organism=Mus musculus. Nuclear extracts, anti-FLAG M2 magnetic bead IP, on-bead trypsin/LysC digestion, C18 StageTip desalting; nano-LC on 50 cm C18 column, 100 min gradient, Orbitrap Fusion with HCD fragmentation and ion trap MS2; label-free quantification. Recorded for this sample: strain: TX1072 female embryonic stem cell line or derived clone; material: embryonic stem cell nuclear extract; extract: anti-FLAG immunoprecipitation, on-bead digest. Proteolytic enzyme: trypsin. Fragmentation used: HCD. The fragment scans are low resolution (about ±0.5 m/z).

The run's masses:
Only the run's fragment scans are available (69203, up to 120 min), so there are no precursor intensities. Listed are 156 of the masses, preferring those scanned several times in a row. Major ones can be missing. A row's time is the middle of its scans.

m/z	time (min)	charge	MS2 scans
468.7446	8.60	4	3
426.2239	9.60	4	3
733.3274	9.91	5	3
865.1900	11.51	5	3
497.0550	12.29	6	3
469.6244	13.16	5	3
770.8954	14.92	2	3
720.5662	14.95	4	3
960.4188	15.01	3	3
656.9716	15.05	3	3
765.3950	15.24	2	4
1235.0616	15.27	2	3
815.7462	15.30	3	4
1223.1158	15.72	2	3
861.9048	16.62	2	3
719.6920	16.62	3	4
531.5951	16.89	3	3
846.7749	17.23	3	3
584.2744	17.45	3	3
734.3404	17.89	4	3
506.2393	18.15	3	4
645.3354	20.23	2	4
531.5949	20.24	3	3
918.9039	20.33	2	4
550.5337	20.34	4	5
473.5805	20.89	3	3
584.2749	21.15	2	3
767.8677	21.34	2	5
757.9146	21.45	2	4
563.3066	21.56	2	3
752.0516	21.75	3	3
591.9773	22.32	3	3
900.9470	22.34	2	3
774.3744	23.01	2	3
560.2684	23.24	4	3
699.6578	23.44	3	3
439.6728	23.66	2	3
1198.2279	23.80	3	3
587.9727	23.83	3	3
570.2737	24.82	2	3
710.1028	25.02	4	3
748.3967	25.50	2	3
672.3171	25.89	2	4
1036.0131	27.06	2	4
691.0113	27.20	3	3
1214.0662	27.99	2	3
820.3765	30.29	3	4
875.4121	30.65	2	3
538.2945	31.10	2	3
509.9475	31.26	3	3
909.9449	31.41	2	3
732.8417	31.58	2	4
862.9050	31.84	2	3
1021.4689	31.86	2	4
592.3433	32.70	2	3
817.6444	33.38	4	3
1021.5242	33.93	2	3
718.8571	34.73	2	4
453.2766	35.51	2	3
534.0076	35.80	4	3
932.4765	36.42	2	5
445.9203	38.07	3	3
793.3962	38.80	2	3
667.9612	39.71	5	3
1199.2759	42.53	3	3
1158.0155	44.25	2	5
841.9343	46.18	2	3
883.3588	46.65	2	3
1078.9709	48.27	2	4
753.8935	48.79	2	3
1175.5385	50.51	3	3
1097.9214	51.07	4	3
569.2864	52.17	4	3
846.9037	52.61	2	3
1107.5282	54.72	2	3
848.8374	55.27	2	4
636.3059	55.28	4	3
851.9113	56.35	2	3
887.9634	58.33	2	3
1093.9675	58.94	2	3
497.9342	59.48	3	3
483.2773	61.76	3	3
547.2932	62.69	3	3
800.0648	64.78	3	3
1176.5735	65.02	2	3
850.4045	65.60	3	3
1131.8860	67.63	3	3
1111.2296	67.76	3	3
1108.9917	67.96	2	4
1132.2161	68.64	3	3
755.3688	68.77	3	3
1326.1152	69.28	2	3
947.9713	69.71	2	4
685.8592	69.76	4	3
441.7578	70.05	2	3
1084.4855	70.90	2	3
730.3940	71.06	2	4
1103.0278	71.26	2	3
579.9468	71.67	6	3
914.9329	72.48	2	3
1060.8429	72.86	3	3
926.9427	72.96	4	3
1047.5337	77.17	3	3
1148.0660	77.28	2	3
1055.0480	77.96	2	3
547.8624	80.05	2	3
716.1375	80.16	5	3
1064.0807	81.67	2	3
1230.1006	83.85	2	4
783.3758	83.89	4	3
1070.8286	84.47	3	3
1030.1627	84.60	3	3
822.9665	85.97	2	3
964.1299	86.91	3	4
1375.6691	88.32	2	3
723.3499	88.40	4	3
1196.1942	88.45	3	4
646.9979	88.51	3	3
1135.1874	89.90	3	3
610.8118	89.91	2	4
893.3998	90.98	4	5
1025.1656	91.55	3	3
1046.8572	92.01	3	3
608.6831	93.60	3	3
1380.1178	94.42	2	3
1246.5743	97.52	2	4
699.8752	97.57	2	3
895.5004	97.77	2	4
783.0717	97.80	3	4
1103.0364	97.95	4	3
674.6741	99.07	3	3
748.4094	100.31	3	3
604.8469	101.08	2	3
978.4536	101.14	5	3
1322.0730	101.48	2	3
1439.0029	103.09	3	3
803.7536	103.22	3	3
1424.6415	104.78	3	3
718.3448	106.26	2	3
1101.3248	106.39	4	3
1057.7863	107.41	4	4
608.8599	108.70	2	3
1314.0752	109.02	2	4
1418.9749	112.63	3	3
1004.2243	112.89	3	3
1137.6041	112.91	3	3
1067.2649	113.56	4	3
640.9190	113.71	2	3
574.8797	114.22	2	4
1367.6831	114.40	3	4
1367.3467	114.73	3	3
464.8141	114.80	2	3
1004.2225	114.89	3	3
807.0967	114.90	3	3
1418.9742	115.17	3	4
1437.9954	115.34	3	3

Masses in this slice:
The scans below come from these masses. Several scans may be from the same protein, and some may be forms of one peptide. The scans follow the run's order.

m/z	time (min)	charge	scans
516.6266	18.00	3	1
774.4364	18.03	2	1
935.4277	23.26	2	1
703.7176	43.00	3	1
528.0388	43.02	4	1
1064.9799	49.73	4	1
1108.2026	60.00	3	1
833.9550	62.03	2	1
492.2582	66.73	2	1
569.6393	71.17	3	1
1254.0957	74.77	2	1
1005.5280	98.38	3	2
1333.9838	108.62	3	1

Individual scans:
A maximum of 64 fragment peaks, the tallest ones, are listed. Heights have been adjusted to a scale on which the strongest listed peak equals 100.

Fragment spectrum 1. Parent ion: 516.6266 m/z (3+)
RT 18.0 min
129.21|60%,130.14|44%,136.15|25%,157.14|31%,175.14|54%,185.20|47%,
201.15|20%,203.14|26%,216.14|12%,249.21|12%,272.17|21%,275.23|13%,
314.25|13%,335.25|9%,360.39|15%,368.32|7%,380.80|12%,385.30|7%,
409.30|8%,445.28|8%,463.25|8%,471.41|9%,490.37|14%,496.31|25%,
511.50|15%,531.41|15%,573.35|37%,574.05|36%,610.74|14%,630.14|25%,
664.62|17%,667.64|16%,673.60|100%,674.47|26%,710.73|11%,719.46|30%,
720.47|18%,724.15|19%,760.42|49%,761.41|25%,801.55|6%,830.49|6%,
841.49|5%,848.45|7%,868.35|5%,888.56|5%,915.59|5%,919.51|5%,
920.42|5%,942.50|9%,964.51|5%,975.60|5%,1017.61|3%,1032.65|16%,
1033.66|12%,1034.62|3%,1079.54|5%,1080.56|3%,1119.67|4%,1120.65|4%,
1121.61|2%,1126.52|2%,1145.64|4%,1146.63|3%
Labelled peaks: [(335.25, "y3 +TSK"), (463.25, "y4 +Q"), (760.42, "y7 +PSL"), (380.80, "y7^2+"), (888.56, "y8 +K"), (975.60, "y9 +S"), (1032.65, "y10 +G"), (1145.64, "y11 +L"), (630.14, "y12^2+ +L"), (673.60, "y13^2+ +S"), (724.15, "y14^2+ +T"), (203.14, "b2 +TT"), (129.21, "y1-H2O"), (216.14, "y2-H2O"), (664.62, "y13-H2O^2+"), (185.20, "b2-H2O"), (272.17, "b3-H2O"), (385.30, "b4-H2O"), (175.14, "a2"), (573.35, "b6 or y11^2+"), (761.41, "y7 isotope"), (1033.66, "y10 isotope"), (1146.63, "y11 isotope")]
Match: TTSLLGSKPSLQTSK (0.99)
Protein: Serine/threonine-protein kinase LMTK2 (Lmtk2, Q3TYD6)

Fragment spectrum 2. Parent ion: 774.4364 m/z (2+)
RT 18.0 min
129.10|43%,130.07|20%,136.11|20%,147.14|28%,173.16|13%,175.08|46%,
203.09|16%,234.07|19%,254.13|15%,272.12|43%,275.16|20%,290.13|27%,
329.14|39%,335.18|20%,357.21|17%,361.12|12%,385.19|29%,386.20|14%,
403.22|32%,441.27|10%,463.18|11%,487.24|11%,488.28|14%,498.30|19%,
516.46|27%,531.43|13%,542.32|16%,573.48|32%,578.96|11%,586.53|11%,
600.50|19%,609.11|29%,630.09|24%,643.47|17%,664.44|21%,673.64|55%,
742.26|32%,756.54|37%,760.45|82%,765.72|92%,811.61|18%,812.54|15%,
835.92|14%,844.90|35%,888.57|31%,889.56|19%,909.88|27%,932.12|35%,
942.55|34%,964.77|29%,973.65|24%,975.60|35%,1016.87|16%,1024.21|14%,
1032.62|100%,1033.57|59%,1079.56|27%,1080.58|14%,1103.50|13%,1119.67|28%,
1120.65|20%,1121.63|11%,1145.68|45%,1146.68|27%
The same neutral mass as scan 1, at another charge and at about the same time. The peaks in common include scan 1's y4, y7, y8, y9, y10, y11, y12^2+ and y13^2+.
Labelled peaks: [(147.14, "y1 +K"), (234.07, "y2 +S"), (335.18, "y3 +T"), (463.18, "y4 +Q"), (760.45, "y7 +PSL"), (888.57, "y8 +K"), (975.60, "y9 +S"), (1032.62, "y10 +G"), (1145.68, "y11 +L"), (630.09, "y12^2+ +L"), (673.64, "y13^2+ +S"), (203.09, "b2 +TT"), (290.13, "b3 +S"), (403.22, "b4 +L"), (516.46, "b5 +L"), (129.10, "y1-H2O"), (272.12, "b3-H2O"), (385.19, "b4-H2O"), (498.30, "b5-H2O"), (175.08, "a2"), (488.28, "y9^2+ or a5"), (573.48, "y11^2+ or b6"), (765.72, "precursor-H2O^2+"), (889.56, "y8 isotope"), (1033.57, "y10 isotope"), (1146.68, "y11 isotope")]
Match: TTSLLGSKPSLQTSK (0.99)
Protein: Serine/threonine-protein kinase LMTK2 (Lmtk2, Q3TYD6)

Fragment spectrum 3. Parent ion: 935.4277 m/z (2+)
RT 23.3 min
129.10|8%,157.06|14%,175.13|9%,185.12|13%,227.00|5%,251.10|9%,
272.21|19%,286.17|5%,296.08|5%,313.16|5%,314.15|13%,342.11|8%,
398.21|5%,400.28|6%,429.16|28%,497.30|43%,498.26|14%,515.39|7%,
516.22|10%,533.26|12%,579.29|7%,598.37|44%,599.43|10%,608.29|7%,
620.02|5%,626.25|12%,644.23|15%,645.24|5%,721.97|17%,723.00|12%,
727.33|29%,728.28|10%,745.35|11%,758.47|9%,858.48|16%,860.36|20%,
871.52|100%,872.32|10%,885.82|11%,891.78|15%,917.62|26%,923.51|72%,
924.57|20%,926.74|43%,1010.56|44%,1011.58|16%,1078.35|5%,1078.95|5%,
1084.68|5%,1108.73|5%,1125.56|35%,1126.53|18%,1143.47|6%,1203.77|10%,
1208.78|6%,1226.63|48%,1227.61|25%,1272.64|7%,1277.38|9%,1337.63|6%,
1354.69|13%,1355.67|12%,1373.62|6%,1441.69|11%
Labelled peaks: [(175.13, "y1 +R"), (272.21, "y2 +P"), (400.28, "y3 +Q"), (497.30, "y4 +P"), (598.37, "y5 +T"), (923.51, "y8 +PVE"), (1010.56, "y9 +S"), (1125.56, "y10 +D"), (1226.63, "y11 +T"), (1354.69, "y12 +Q"), (1441.69, "y13 +S"), (185.12, "b2 +SP"), (314.15, "b3 +E"), (429.16, "b4 +D"), (516.22, "b5 +S"), (644.23, "b6 +Q"), (745.35, "b7 +T"), (860.36, "b8 +D"), (1143.47, "b11 +SPV"), (1272.64, "b12 +E"), (1373.62, "b13 +T"), (1337.63, "y12-NH3"), (296.08, "b3-H2O"), (626.25, "b6-H2O"), (286.17, "a3"), (157.06, "a2 or y1-H2O"), (727.33, "b7-H2O or y6"), (926.74, "precursor-H2O^2+"), (599.43, "y5 isotope"), (645.24, "b6 isotope"), (924.57, "y8 isotope"), (1011.58, "y9 isotope"), (1126.53, "y10 isotope"), (1227.61, "y11 isotope"), (1355.67, "y12 isotope")]
Match: SPEDSQTDSPVETPQPR (0.99)
Protein: Tight junction protein ZO-3 (Tjp3, Q9QXY1)

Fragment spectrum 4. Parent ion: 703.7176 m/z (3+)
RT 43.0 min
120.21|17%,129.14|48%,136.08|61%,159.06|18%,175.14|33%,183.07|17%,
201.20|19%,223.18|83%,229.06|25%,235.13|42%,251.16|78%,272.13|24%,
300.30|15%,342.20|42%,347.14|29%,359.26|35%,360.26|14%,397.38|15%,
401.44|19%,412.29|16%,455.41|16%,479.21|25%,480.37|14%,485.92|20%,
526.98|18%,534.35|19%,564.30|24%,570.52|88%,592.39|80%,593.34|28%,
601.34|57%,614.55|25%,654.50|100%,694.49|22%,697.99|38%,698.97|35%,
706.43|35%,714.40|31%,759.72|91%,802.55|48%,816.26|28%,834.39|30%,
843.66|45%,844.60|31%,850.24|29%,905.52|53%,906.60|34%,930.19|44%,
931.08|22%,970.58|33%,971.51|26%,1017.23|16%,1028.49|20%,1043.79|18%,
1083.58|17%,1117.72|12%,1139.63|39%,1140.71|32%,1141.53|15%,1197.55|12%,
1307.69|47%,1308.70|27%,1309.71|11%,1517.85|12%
Labelled peaks: [(175.14, "y1 +R"), (359.26, "y3 +PS"), (272.13, "y5^2+ +AI"), (706.43, "y6 +Y"), (834.39, "y7 +Q"), (905.52, "y8 +A"), (1139.63, "y10 +PH"), (570.52, "y10^2+"), (1307.69, "y12 +PA"), (654.50, "y12^2+"), (1517.85, "y14 +PL"), (759.72, "y14^2+"), (816.26, "y15^2+ +L"), (930.19, "y17^2+ +NN"), (251.16, "b2 +HI"), (183.07, "b3^2+ +N"), (479.21, "b4 +N"), (592.39, "b5 +L"), (802.55, "b7 +PL"), (970.58, "b9 +PA"), (485.92, "b9^2+"), (534.35, "b10^2+ +P"), (347.14, "b3-H2O"), (223.18, "a2"), (697.99, "precursor-H2O^3+"), (136.08, "immonium Y"), (593.34, "b5 isotope"), (906.60, "y8 isotope"), (971.51, "b9 isotope"), (1140.71, "y10 isotope"), (1308.70, "y12 isotope")]
Match: HINNLPLPAPHAQYAIPSR (0.99)
Protein: Probable helicase with zinc finger domain (Helz, Q6DFV5)

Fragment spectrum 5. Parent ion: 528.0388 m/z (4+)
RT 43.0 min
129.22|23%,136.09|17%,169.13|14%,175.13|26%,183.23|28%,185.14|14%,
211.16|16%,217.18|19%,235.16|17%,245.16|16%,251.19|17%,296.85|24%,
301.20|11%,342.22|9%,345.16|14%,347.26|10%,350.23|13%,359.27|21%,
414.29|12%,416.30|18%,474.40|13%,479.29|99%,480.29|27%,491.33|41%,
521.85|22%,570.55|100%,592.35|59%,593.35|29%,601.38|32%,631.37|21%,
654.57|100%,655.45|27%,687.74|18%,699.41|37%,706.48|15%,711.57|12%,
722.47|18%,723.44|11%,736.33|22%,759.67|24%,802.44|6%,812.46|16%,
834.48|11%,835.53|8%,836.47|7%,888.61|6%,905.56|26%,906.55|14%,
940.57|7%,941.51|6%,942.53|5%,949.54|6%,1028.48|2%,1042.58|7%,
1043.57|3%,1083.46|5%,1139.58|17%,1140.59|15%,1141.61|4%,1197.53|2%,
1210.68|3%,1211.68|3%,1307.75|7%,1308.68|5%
Same neutral mass as scan 4, at another charge and at about the same time. Recurring here: that scan's y6, y7, y8, y10, y10^2+, y12, y12^2+ and y14^2+.
Labelled peaks: [(175.13, "y1 +R"), (359.27, "y3 +PS"), (706.48, "y6 +YAI"), (834.48, "y7 +Q"), (905.56, "y8 +A"), (1042.58, "y9 +H"), (521.85, "y9^2+"), (1139.58, "y10 +P"), (570.55, "y10^2+"), (1210.68, "y11 +A"), (1307.75, "y12 +P"), (654.57, "y12^2+"), (474.40, "y13^3+ +L"), (759.67, "y14^2+ +P"), (251.19, "b2 +HI"), (183.23, "b3^2+ +N"), (479.29, "b4 +N"), (592.35, "b5 +L"), (296.85, "b5^2+"), (345.16, "b6^2+ +P"), (802.44, "b7 +L"), (245.16, "y2-NH3"), (342.22, "y3-NH3"), (888.61, "y8-NH3"), (347.26, "b3-H2O"), (136.09, "immonium Y"), (480.29, "b4 isotope"), (593.35, "b5 isotope"), (906.55, "y8 isotope"), (1043.57, "y9 isotope"), (1140.59, "y10 isotope"), (1308.68, "y12 isotope")]
Match: HINNLPLPAPHAQYAIPSR (0.99)
Protein: Probable helicase with zinc finger domain (Helz, Q6DFV5)

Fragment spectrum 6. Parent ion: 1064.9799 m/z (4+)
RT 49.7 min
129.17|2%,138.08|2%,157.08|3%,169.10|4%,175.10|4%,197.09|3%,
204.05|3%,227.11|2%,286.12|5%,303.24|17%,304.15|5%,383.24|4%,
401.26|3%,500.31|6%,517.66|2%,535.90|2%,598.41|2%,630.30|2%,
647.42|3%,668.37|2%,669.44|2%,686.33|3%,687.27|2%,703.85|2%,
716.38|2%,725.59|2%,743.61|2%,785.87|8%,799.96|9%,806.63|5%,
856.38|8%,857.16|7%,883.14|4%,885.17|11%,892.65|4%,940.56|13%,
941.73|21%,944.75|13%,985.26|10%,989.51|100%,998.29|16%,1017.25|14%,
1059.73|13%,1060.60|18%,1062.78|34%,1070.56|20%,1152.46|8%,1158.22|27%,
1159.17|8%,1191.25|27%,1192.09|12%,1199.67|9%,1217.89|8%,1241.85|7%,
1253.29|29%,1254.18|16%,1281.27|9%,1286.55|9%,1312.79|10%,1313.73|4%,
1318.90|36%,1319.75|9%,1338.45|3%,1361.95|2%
Labelled peaks: [(303.24, "y2 +QR"), (647.42, "y5 +TQD"), (883.14, "y14^2+"), (1338.45, "y23^2+"), (892.65, "y23^3+"), (1158.22, "y30^3+"), (1191.25, "y31^3+ +V"), (1253.29, "y32^3+ +W"), (500.31, "b5"), (686.33, "b6 +W"), (1152.46, "b10"), (669.44, "b12^2+ +QG"), (1318.90, "b35^3+"), (383.24, "b4-H2O"), (1060.60, "precursor-H2O^4+"), (687.27, "b6 isotope")]
Match: SSEPVWVDDHQGLMGHGTTITDKWETQADSHYTQDQR with an M+1 precursor (0.65) or SSEPVWVDDHQGLMGHGTTITDKWETQ(deam)ADSHYTQDQR (0.10) or SSEPVWVDDHQ(deam)GLMGHGTTITDKWETQADSHYTQDQR (0.05)
Protein: Tight junction protein ZO-3 (Tjp3, Q9QXY1)

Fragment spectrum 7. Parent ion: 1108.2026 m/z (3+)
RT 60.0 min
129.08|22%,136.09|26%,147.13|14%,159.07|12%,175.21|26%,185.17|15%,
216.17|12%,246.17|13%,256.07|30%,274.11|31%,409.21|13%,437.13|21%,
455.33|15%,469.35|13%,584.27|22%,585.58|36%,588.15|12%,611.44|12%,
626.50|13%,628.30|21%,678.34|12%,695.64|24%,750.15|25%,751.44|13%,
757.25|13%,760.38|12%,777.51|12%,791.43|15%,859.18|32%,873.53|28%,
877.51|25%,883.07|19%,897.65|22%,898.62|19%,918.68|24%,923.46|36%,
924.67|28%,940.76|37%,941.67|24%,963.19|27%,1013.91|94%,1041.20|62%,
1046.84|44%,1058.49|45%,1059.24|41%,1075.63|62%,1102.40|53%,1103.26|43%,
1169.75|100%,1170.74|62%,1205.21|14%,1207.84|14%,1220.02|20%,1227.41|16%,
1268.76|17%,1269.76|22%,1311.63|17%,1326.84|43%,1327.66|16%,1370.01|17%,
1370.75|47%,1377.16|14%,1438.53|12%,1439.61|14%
Labelled peaks: [(147.13, "y1 +K"), (246.17, "y2 +V"), (1169.75, "y12"), (585.58, "y12^2+"), (1268.76, "y13 +V"), (940.76, "y18^2+"), (1046.84, "y20^2+ +PD"), (1326.84, "y25^2+"), (1370.01, "y26^2+ +S"), (1041.20, "y29^3+ +AYF"), (274.11, "b3 +DSA"), (437.13, "b4 +Y"), (584.27, "b5 +F"), (1205.21, "b22^2+"), (129.08, "y1-H2O"), (256.07, "b3-H2O"), (175.21, "a2"), (409.21, "a4"), (963.19, "y27^3+ or b17^2+"), (136.09, "immonium Y"), (1170.74, "y12 isotope")]
Match: DSAYFSDNDSEPDKKPEEVPGTSANALVLVK (0.90)
Protein: Serine/threonine-protein kinase LMTK2 (Lmtk2, Q3TYD6)

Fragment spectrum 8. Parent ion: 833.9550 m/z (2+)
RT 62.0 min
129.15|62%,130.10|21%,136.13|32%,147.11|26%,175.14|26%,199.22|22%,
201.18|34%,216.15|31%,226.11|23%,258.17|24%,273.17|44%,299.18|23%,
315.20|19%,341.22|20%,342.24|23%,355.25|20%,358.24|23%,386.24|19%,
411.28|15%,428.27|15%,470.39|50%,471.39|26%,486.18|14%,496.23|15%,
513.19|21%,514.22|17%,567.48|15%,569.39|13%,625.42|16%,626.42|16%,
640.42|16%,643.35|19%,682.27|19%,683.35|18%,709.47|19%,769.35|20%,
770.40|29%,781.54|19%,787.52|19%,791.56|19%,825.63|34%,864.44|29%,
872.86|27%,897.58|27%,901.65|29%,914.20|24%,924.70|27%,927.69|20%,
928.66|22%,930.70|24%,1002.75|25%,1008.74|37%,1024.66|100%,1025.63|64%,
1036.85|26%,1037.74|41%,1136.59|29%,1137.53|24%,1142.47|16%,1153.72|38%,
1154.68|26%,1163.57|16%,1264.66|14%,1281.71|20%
Labelled peaks: [(147.11, "y1 +K"), (470.39, "y4 +PLL"), (640.42, "y6 +GL"), (927.69, "y9 +TGE"), (1024.66, "y10 +P"), (1153.72, "y11 +E"), (1281.71, "y12 +Q"), (216.15, "b2 +SQ"), (273.17, "b3 +G"), (386.24, "b4 +L"), (643.35, "b6 +QE"), (129.15, "y1-H2O"), (355.25, "y3-H2O"), (496.23, "b5-H2O"), (625.42, "b6-H2O"), (358.24, "a4"), (1025.63, "y10 isotope"), (1154.68, "y11 isotope")]
Match: SQGLQEPTGEGLPLLK (0.99)
Protein: Calponin-homology (CH) domain-containing protein (Nav2, Q8BYJ2)

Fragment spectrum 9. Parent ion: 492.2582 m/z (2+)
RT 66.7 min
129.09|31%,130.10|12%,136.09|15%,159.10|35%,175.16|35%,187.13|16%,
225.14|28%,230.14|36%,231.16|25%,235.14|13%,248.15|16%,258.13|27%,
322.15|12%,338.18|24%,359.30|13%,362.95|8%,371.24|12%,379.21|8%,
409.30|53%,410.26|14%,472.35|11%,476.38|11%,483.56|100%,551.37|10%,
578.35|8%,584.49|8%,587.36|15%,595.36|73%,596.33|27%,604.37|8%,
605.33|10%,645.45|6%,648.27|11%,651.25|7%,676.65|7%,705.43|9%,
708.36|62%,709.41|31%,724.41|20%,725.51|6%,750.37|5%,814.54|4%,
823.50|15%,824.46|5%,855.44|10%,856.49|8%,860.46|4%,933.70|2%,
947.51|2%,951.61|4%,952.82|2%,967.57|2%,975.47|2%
Labelled peaks: [(175.16, "y1 +R"), (322.15, "y2 +F"), (409.30, "y3 +S"), (595.36, "y4 +W"), (708.36, "y5 +L"), (855.44, "y6 +F"), (578.35, "y4-NH3"), (258.13, "b2-H2O"), (371.24, "b3-H2O"), (645.45, "b5-NH3"), (248.15, "a2"), (483.56, "precursor-H2O^2+"), (159.10, "immonium W"), (410.26, "y3 isotope"), (596.33, "y4 isotope"), (709.41, "y5 isotope")]
Match: QFLWSFR (0.99)
Protein: Cytohesin-2 (Cyth2, P63034) (or a close relative)

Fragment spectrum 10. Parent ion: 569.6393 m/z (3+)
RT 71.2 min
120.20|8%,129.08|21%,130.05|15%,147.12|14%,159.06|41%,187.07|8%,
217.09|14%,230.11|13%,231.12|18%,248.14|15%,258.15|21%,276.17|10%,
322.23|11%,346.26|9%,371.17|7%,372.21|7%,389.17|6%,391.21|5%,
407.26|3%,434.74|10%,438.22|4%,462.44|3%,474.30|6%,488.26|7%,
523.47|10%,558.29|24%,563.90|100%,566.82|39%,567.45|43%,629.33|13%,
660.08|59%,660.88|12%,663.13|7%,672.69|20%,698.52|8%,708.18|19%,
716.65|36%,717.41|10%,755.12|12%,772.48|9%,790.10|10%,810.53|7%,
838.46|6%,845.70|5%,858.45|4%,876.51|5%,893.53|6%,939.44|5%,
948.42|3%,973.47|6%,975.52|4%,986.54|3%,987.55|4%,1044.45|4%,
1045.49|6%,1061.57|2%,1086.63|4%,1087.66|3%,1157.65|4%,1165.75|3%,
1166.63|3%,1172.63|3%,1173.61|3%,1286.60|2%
Labelled peaks: [(147.12, "y1 +K"), (346.26, "y3 +AQ"), (629.33, "y6 +PGE"), (1045.49, "y9 +FRL"), (523.47, "y9^2+"), (566.82, "y10^2+ +S"), (660.08, "y11^2+ +W"), (716.65, "y12^2+ +L"), (790.10, "y13^2+ +F"), (276.17, "b2 +QF"), (389.17, "b3 +L"), (129.08, "y1-H2O"), (371.17, "b3-H2O"), (474.30, "b7-H2O^2+"), (1061.57, "b8-NH3"), (1157.65, "b9-H2O"), (248.14, "a2"), (258.15, "b2-H2O or y2-NH3"), (563.90, "precursor-H2O^3+"), (120.20, "immonium F"), (159.06, "immonium W")]
Match: QFLWSFRLPGEAQK (0.99)
Protein: Cytohesin-2 (Cyth2, P63034) (or a close relative)

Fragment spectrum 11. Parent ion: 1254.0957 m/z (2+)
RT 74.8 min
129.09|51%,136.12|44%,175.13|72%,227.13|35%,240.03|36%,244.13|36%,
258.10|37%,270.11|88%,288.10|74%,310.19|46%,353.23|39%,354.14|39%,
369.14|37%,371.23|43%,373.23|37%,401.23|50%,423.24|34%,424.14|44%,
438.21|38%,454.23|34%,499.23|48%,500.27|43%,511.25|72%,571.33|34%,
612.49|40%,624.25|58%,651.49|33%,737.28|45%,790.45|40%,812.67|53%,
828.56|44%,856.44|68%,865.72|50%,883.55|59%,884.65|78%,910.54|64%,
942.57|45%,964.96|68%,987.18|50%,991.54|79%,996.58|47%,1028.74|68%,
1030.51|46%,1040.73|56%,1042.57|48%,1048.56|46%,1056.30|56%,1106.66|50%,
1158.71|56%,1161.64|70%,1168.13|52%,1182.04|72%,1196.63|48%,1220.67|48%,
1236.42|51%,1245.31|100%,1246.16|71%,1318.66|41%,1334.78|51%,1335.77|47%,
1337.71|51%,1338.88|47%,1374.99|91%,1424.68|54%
Labelled peaks: [(310.19, "y2 +YK"), (424.14, "y3 +N"), (511.25, "y4 +S"), (624.25, "y5 +L"), (828.56, "y7 +GF"), (991.54, "y8 +Y"), (1106.66, "y9 +D"), (1334.78, "y11 +DL"), (258.10, "b2 +KE"), (499.23, "b4 +QL"), (612.49, "b5 +L"), (856.44, "b7 +ED"), (129.09, "y1-H2O"), (369.14, "b3-NH3"), (1245.31, "precursor-H2O^2+"), (136.12, "immonium Y"), (1335.77, "y11 isotope")]
Match: KEQLLEDSTEDLDYGFLSNYK (0.98)
Protein: Probable helicase with zinc finger domain (Helz, Q6DFV5)

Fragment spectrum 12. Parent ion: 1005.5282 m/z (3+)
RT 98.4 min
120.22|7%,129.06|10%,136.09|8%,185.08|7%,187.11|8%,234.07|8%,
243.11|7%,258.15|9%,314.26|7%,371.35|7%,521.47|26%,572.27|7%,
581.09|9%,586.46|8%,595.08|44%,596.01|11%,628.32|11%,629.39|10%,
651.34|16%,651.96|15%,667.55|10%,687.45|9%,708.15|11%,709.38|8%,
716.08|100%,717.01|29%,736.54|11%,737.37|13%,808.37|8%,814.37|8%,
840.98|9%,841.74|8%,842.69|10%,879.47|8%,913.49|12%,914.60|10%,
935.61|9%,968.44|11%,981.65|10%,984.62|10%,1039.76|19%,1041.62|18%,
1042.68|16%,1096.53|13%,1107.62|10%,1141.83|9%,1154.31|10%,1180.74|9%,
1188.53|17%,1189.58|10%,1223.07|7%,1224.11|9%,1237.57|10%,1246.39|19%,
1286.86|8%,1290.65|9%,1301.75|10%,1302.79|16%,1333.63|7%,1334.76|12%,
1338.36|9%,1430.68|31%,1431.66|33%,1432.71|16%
Labelled peaks: [(234.07, "y2 +SK"), (935.61, "y8"), (1333.63, "y12"), (667.55, "y12^2+"), (1430.68, "y13 +P"), (716.08, "y13^2+"), (243.11, "b4^2+"), (814.37, "b7 +EEA"), (913.49, "b8 +V"), (1041.62, "b9 +Q"), (521.47, "b9^2+"), (1188.53, "b10 +F"), (595.08, "b10^2+"), (1301.75, "b11 +L"), (651.34, "b11^2+"), (708.15, "b12^2+ +L"), (736.54, "b13^2+ +G"), (129.06, "y1-H2O"), (1334.76, "y24-H2O^2+"), (120.22, "immonium F"), (1189.58, "b10 isotope"), (1431.66, "y13 isotope")]
Match: NLTREEAVQFLLGLPPGEDMELVTQSK (0.90)
Protein: Tight junction protein ZO-3 (Tjp3, Q9QXY1)

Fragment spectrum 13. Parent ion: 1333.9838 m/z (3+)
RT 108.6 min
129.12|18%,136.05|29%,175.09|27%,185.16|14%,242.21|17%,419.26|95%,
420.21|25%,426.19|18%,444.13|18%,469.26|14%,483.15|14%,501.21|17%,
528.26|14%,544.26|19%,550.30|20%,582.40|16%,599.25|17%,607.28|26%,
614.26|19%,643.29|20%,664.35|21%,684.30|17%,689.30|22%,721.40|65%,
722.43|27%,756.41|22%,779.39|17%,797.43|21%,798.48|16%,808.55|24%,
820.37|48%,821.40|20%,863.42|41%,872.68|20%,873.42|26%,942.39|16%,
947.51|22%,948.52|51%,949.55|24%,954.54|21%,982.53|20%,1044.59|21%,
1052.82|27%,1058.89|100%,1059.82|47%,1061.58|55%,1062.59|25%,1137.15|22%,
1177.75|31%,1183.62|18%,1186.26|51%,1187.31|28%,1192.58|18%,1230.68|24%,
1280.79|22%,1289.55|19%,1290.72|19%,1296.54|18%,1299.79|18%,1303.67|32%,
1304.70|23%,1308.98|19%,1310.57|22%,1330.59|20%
Labelled peaks: [(175.09, "y1 +R"), (419.26, "y3 +PF"), (550.30, "y4 +M"), (607.28, "y5 +G"), (721.40, "y6 +N"), (820.37, "y7 +V"), (948.52, "y8 +Q"), (1061.58, "y9 +L"), (1303.67, "y11 +EI"), (1186.26, "y22^2+"), (185.16, "b2 +LA"), (242.21, "b3 +G"), (528.26, "b6 +GND"), (684.30, "b8 +VG"), (797.43, "b9 +I"), (779.39, "b9-H2O"), (1044.59, "y19^2+ or y9-NH3"), (420.21, "y3 isotope"), (722.43, "y6 isotope"), (821.40, "y7 isotope"), (949.55, "y8 isotope"), (1062.59, "y9 isotope"), (1304.70, "y11 isotope")]
Match: LAGGNDVGIFVSGVQAGSPADGQGIQEGDEILQVNGMPFR (0.90)
Protein: Tight junction protein ZO-3 (Tjp3, Q9QXY1)

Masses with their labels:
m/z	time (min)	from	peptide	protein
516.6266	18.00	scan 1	TTSLLGSKPSLQTSK	Lmtk2
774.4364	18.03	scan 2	TTSLLGSKPSLQTSK	Lmtk2
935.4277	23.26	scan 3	SPEDSQTDSPVETPQPR	Tjp3
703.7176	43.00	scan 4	HINNLPLPAPHAQYAIPSR	Helz
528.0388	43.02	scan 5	HINNLPLPAPHAQYAIPSR	Helz
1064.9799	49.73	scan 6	SSEPVWVDDHQGLMGHGTTITDKWETQADSHYTQDQR with an M+1 precursor (modification uncertain)	Tjp3
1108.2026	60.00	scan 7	DSAYFSDNDSEPDKKPEEVPGTSANALVLVK	Lmtk2
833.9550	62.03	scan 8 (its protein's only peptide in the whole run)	SQGLQEPTGEGLPLLK	Nav2 (rests on one peptide)
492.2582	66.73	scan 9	QFLWSFR	Cyth2 (or a close relative)
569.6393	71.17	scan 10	QFLWSFRLPGEAQK	Cyth2 (or a close relative)
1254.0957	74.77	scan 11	KEQLLEDSTEDLDYGFLSNYK	Helz
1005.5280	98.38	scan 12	NLTREEAVQFLLGLPPGEDMELVTQSK	Tjp3
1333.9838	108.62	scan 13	LAGGNDVGIFVSGVQAGSPADGQGIQEGDEILQVNGMPFR	Tjp3

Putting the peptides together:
- Scans 1, 2 and 7: 2 peptides of Serine/threonine-protein kinase LMTK2 (Lmtk2, Q3TYD6). These scans cover residues 1071-1101 and 1401-1415 of its 1471 residues.
- Scans 3, 6, 12 and 13: 4 peptides of Tight junction protein ZO-3 (Tjp3, Q9QXY1). These scans cover residues 311-327, 384-450 and 830-866 of its 905 residues.
- Scans 4, 5 and 11: 2 peptides of Probable helicase with zinc finger domain (Helz, Q6DFV5). These scans cover residues 1012-1032 and 1341-1359 of its 1964 residues.
- Scans 9 and 10: 2 peptides of Cytohesin-2 (Cyth2, P63034). These scans cover residues 146-159 of its 400 residues. Each could also come from a close relative.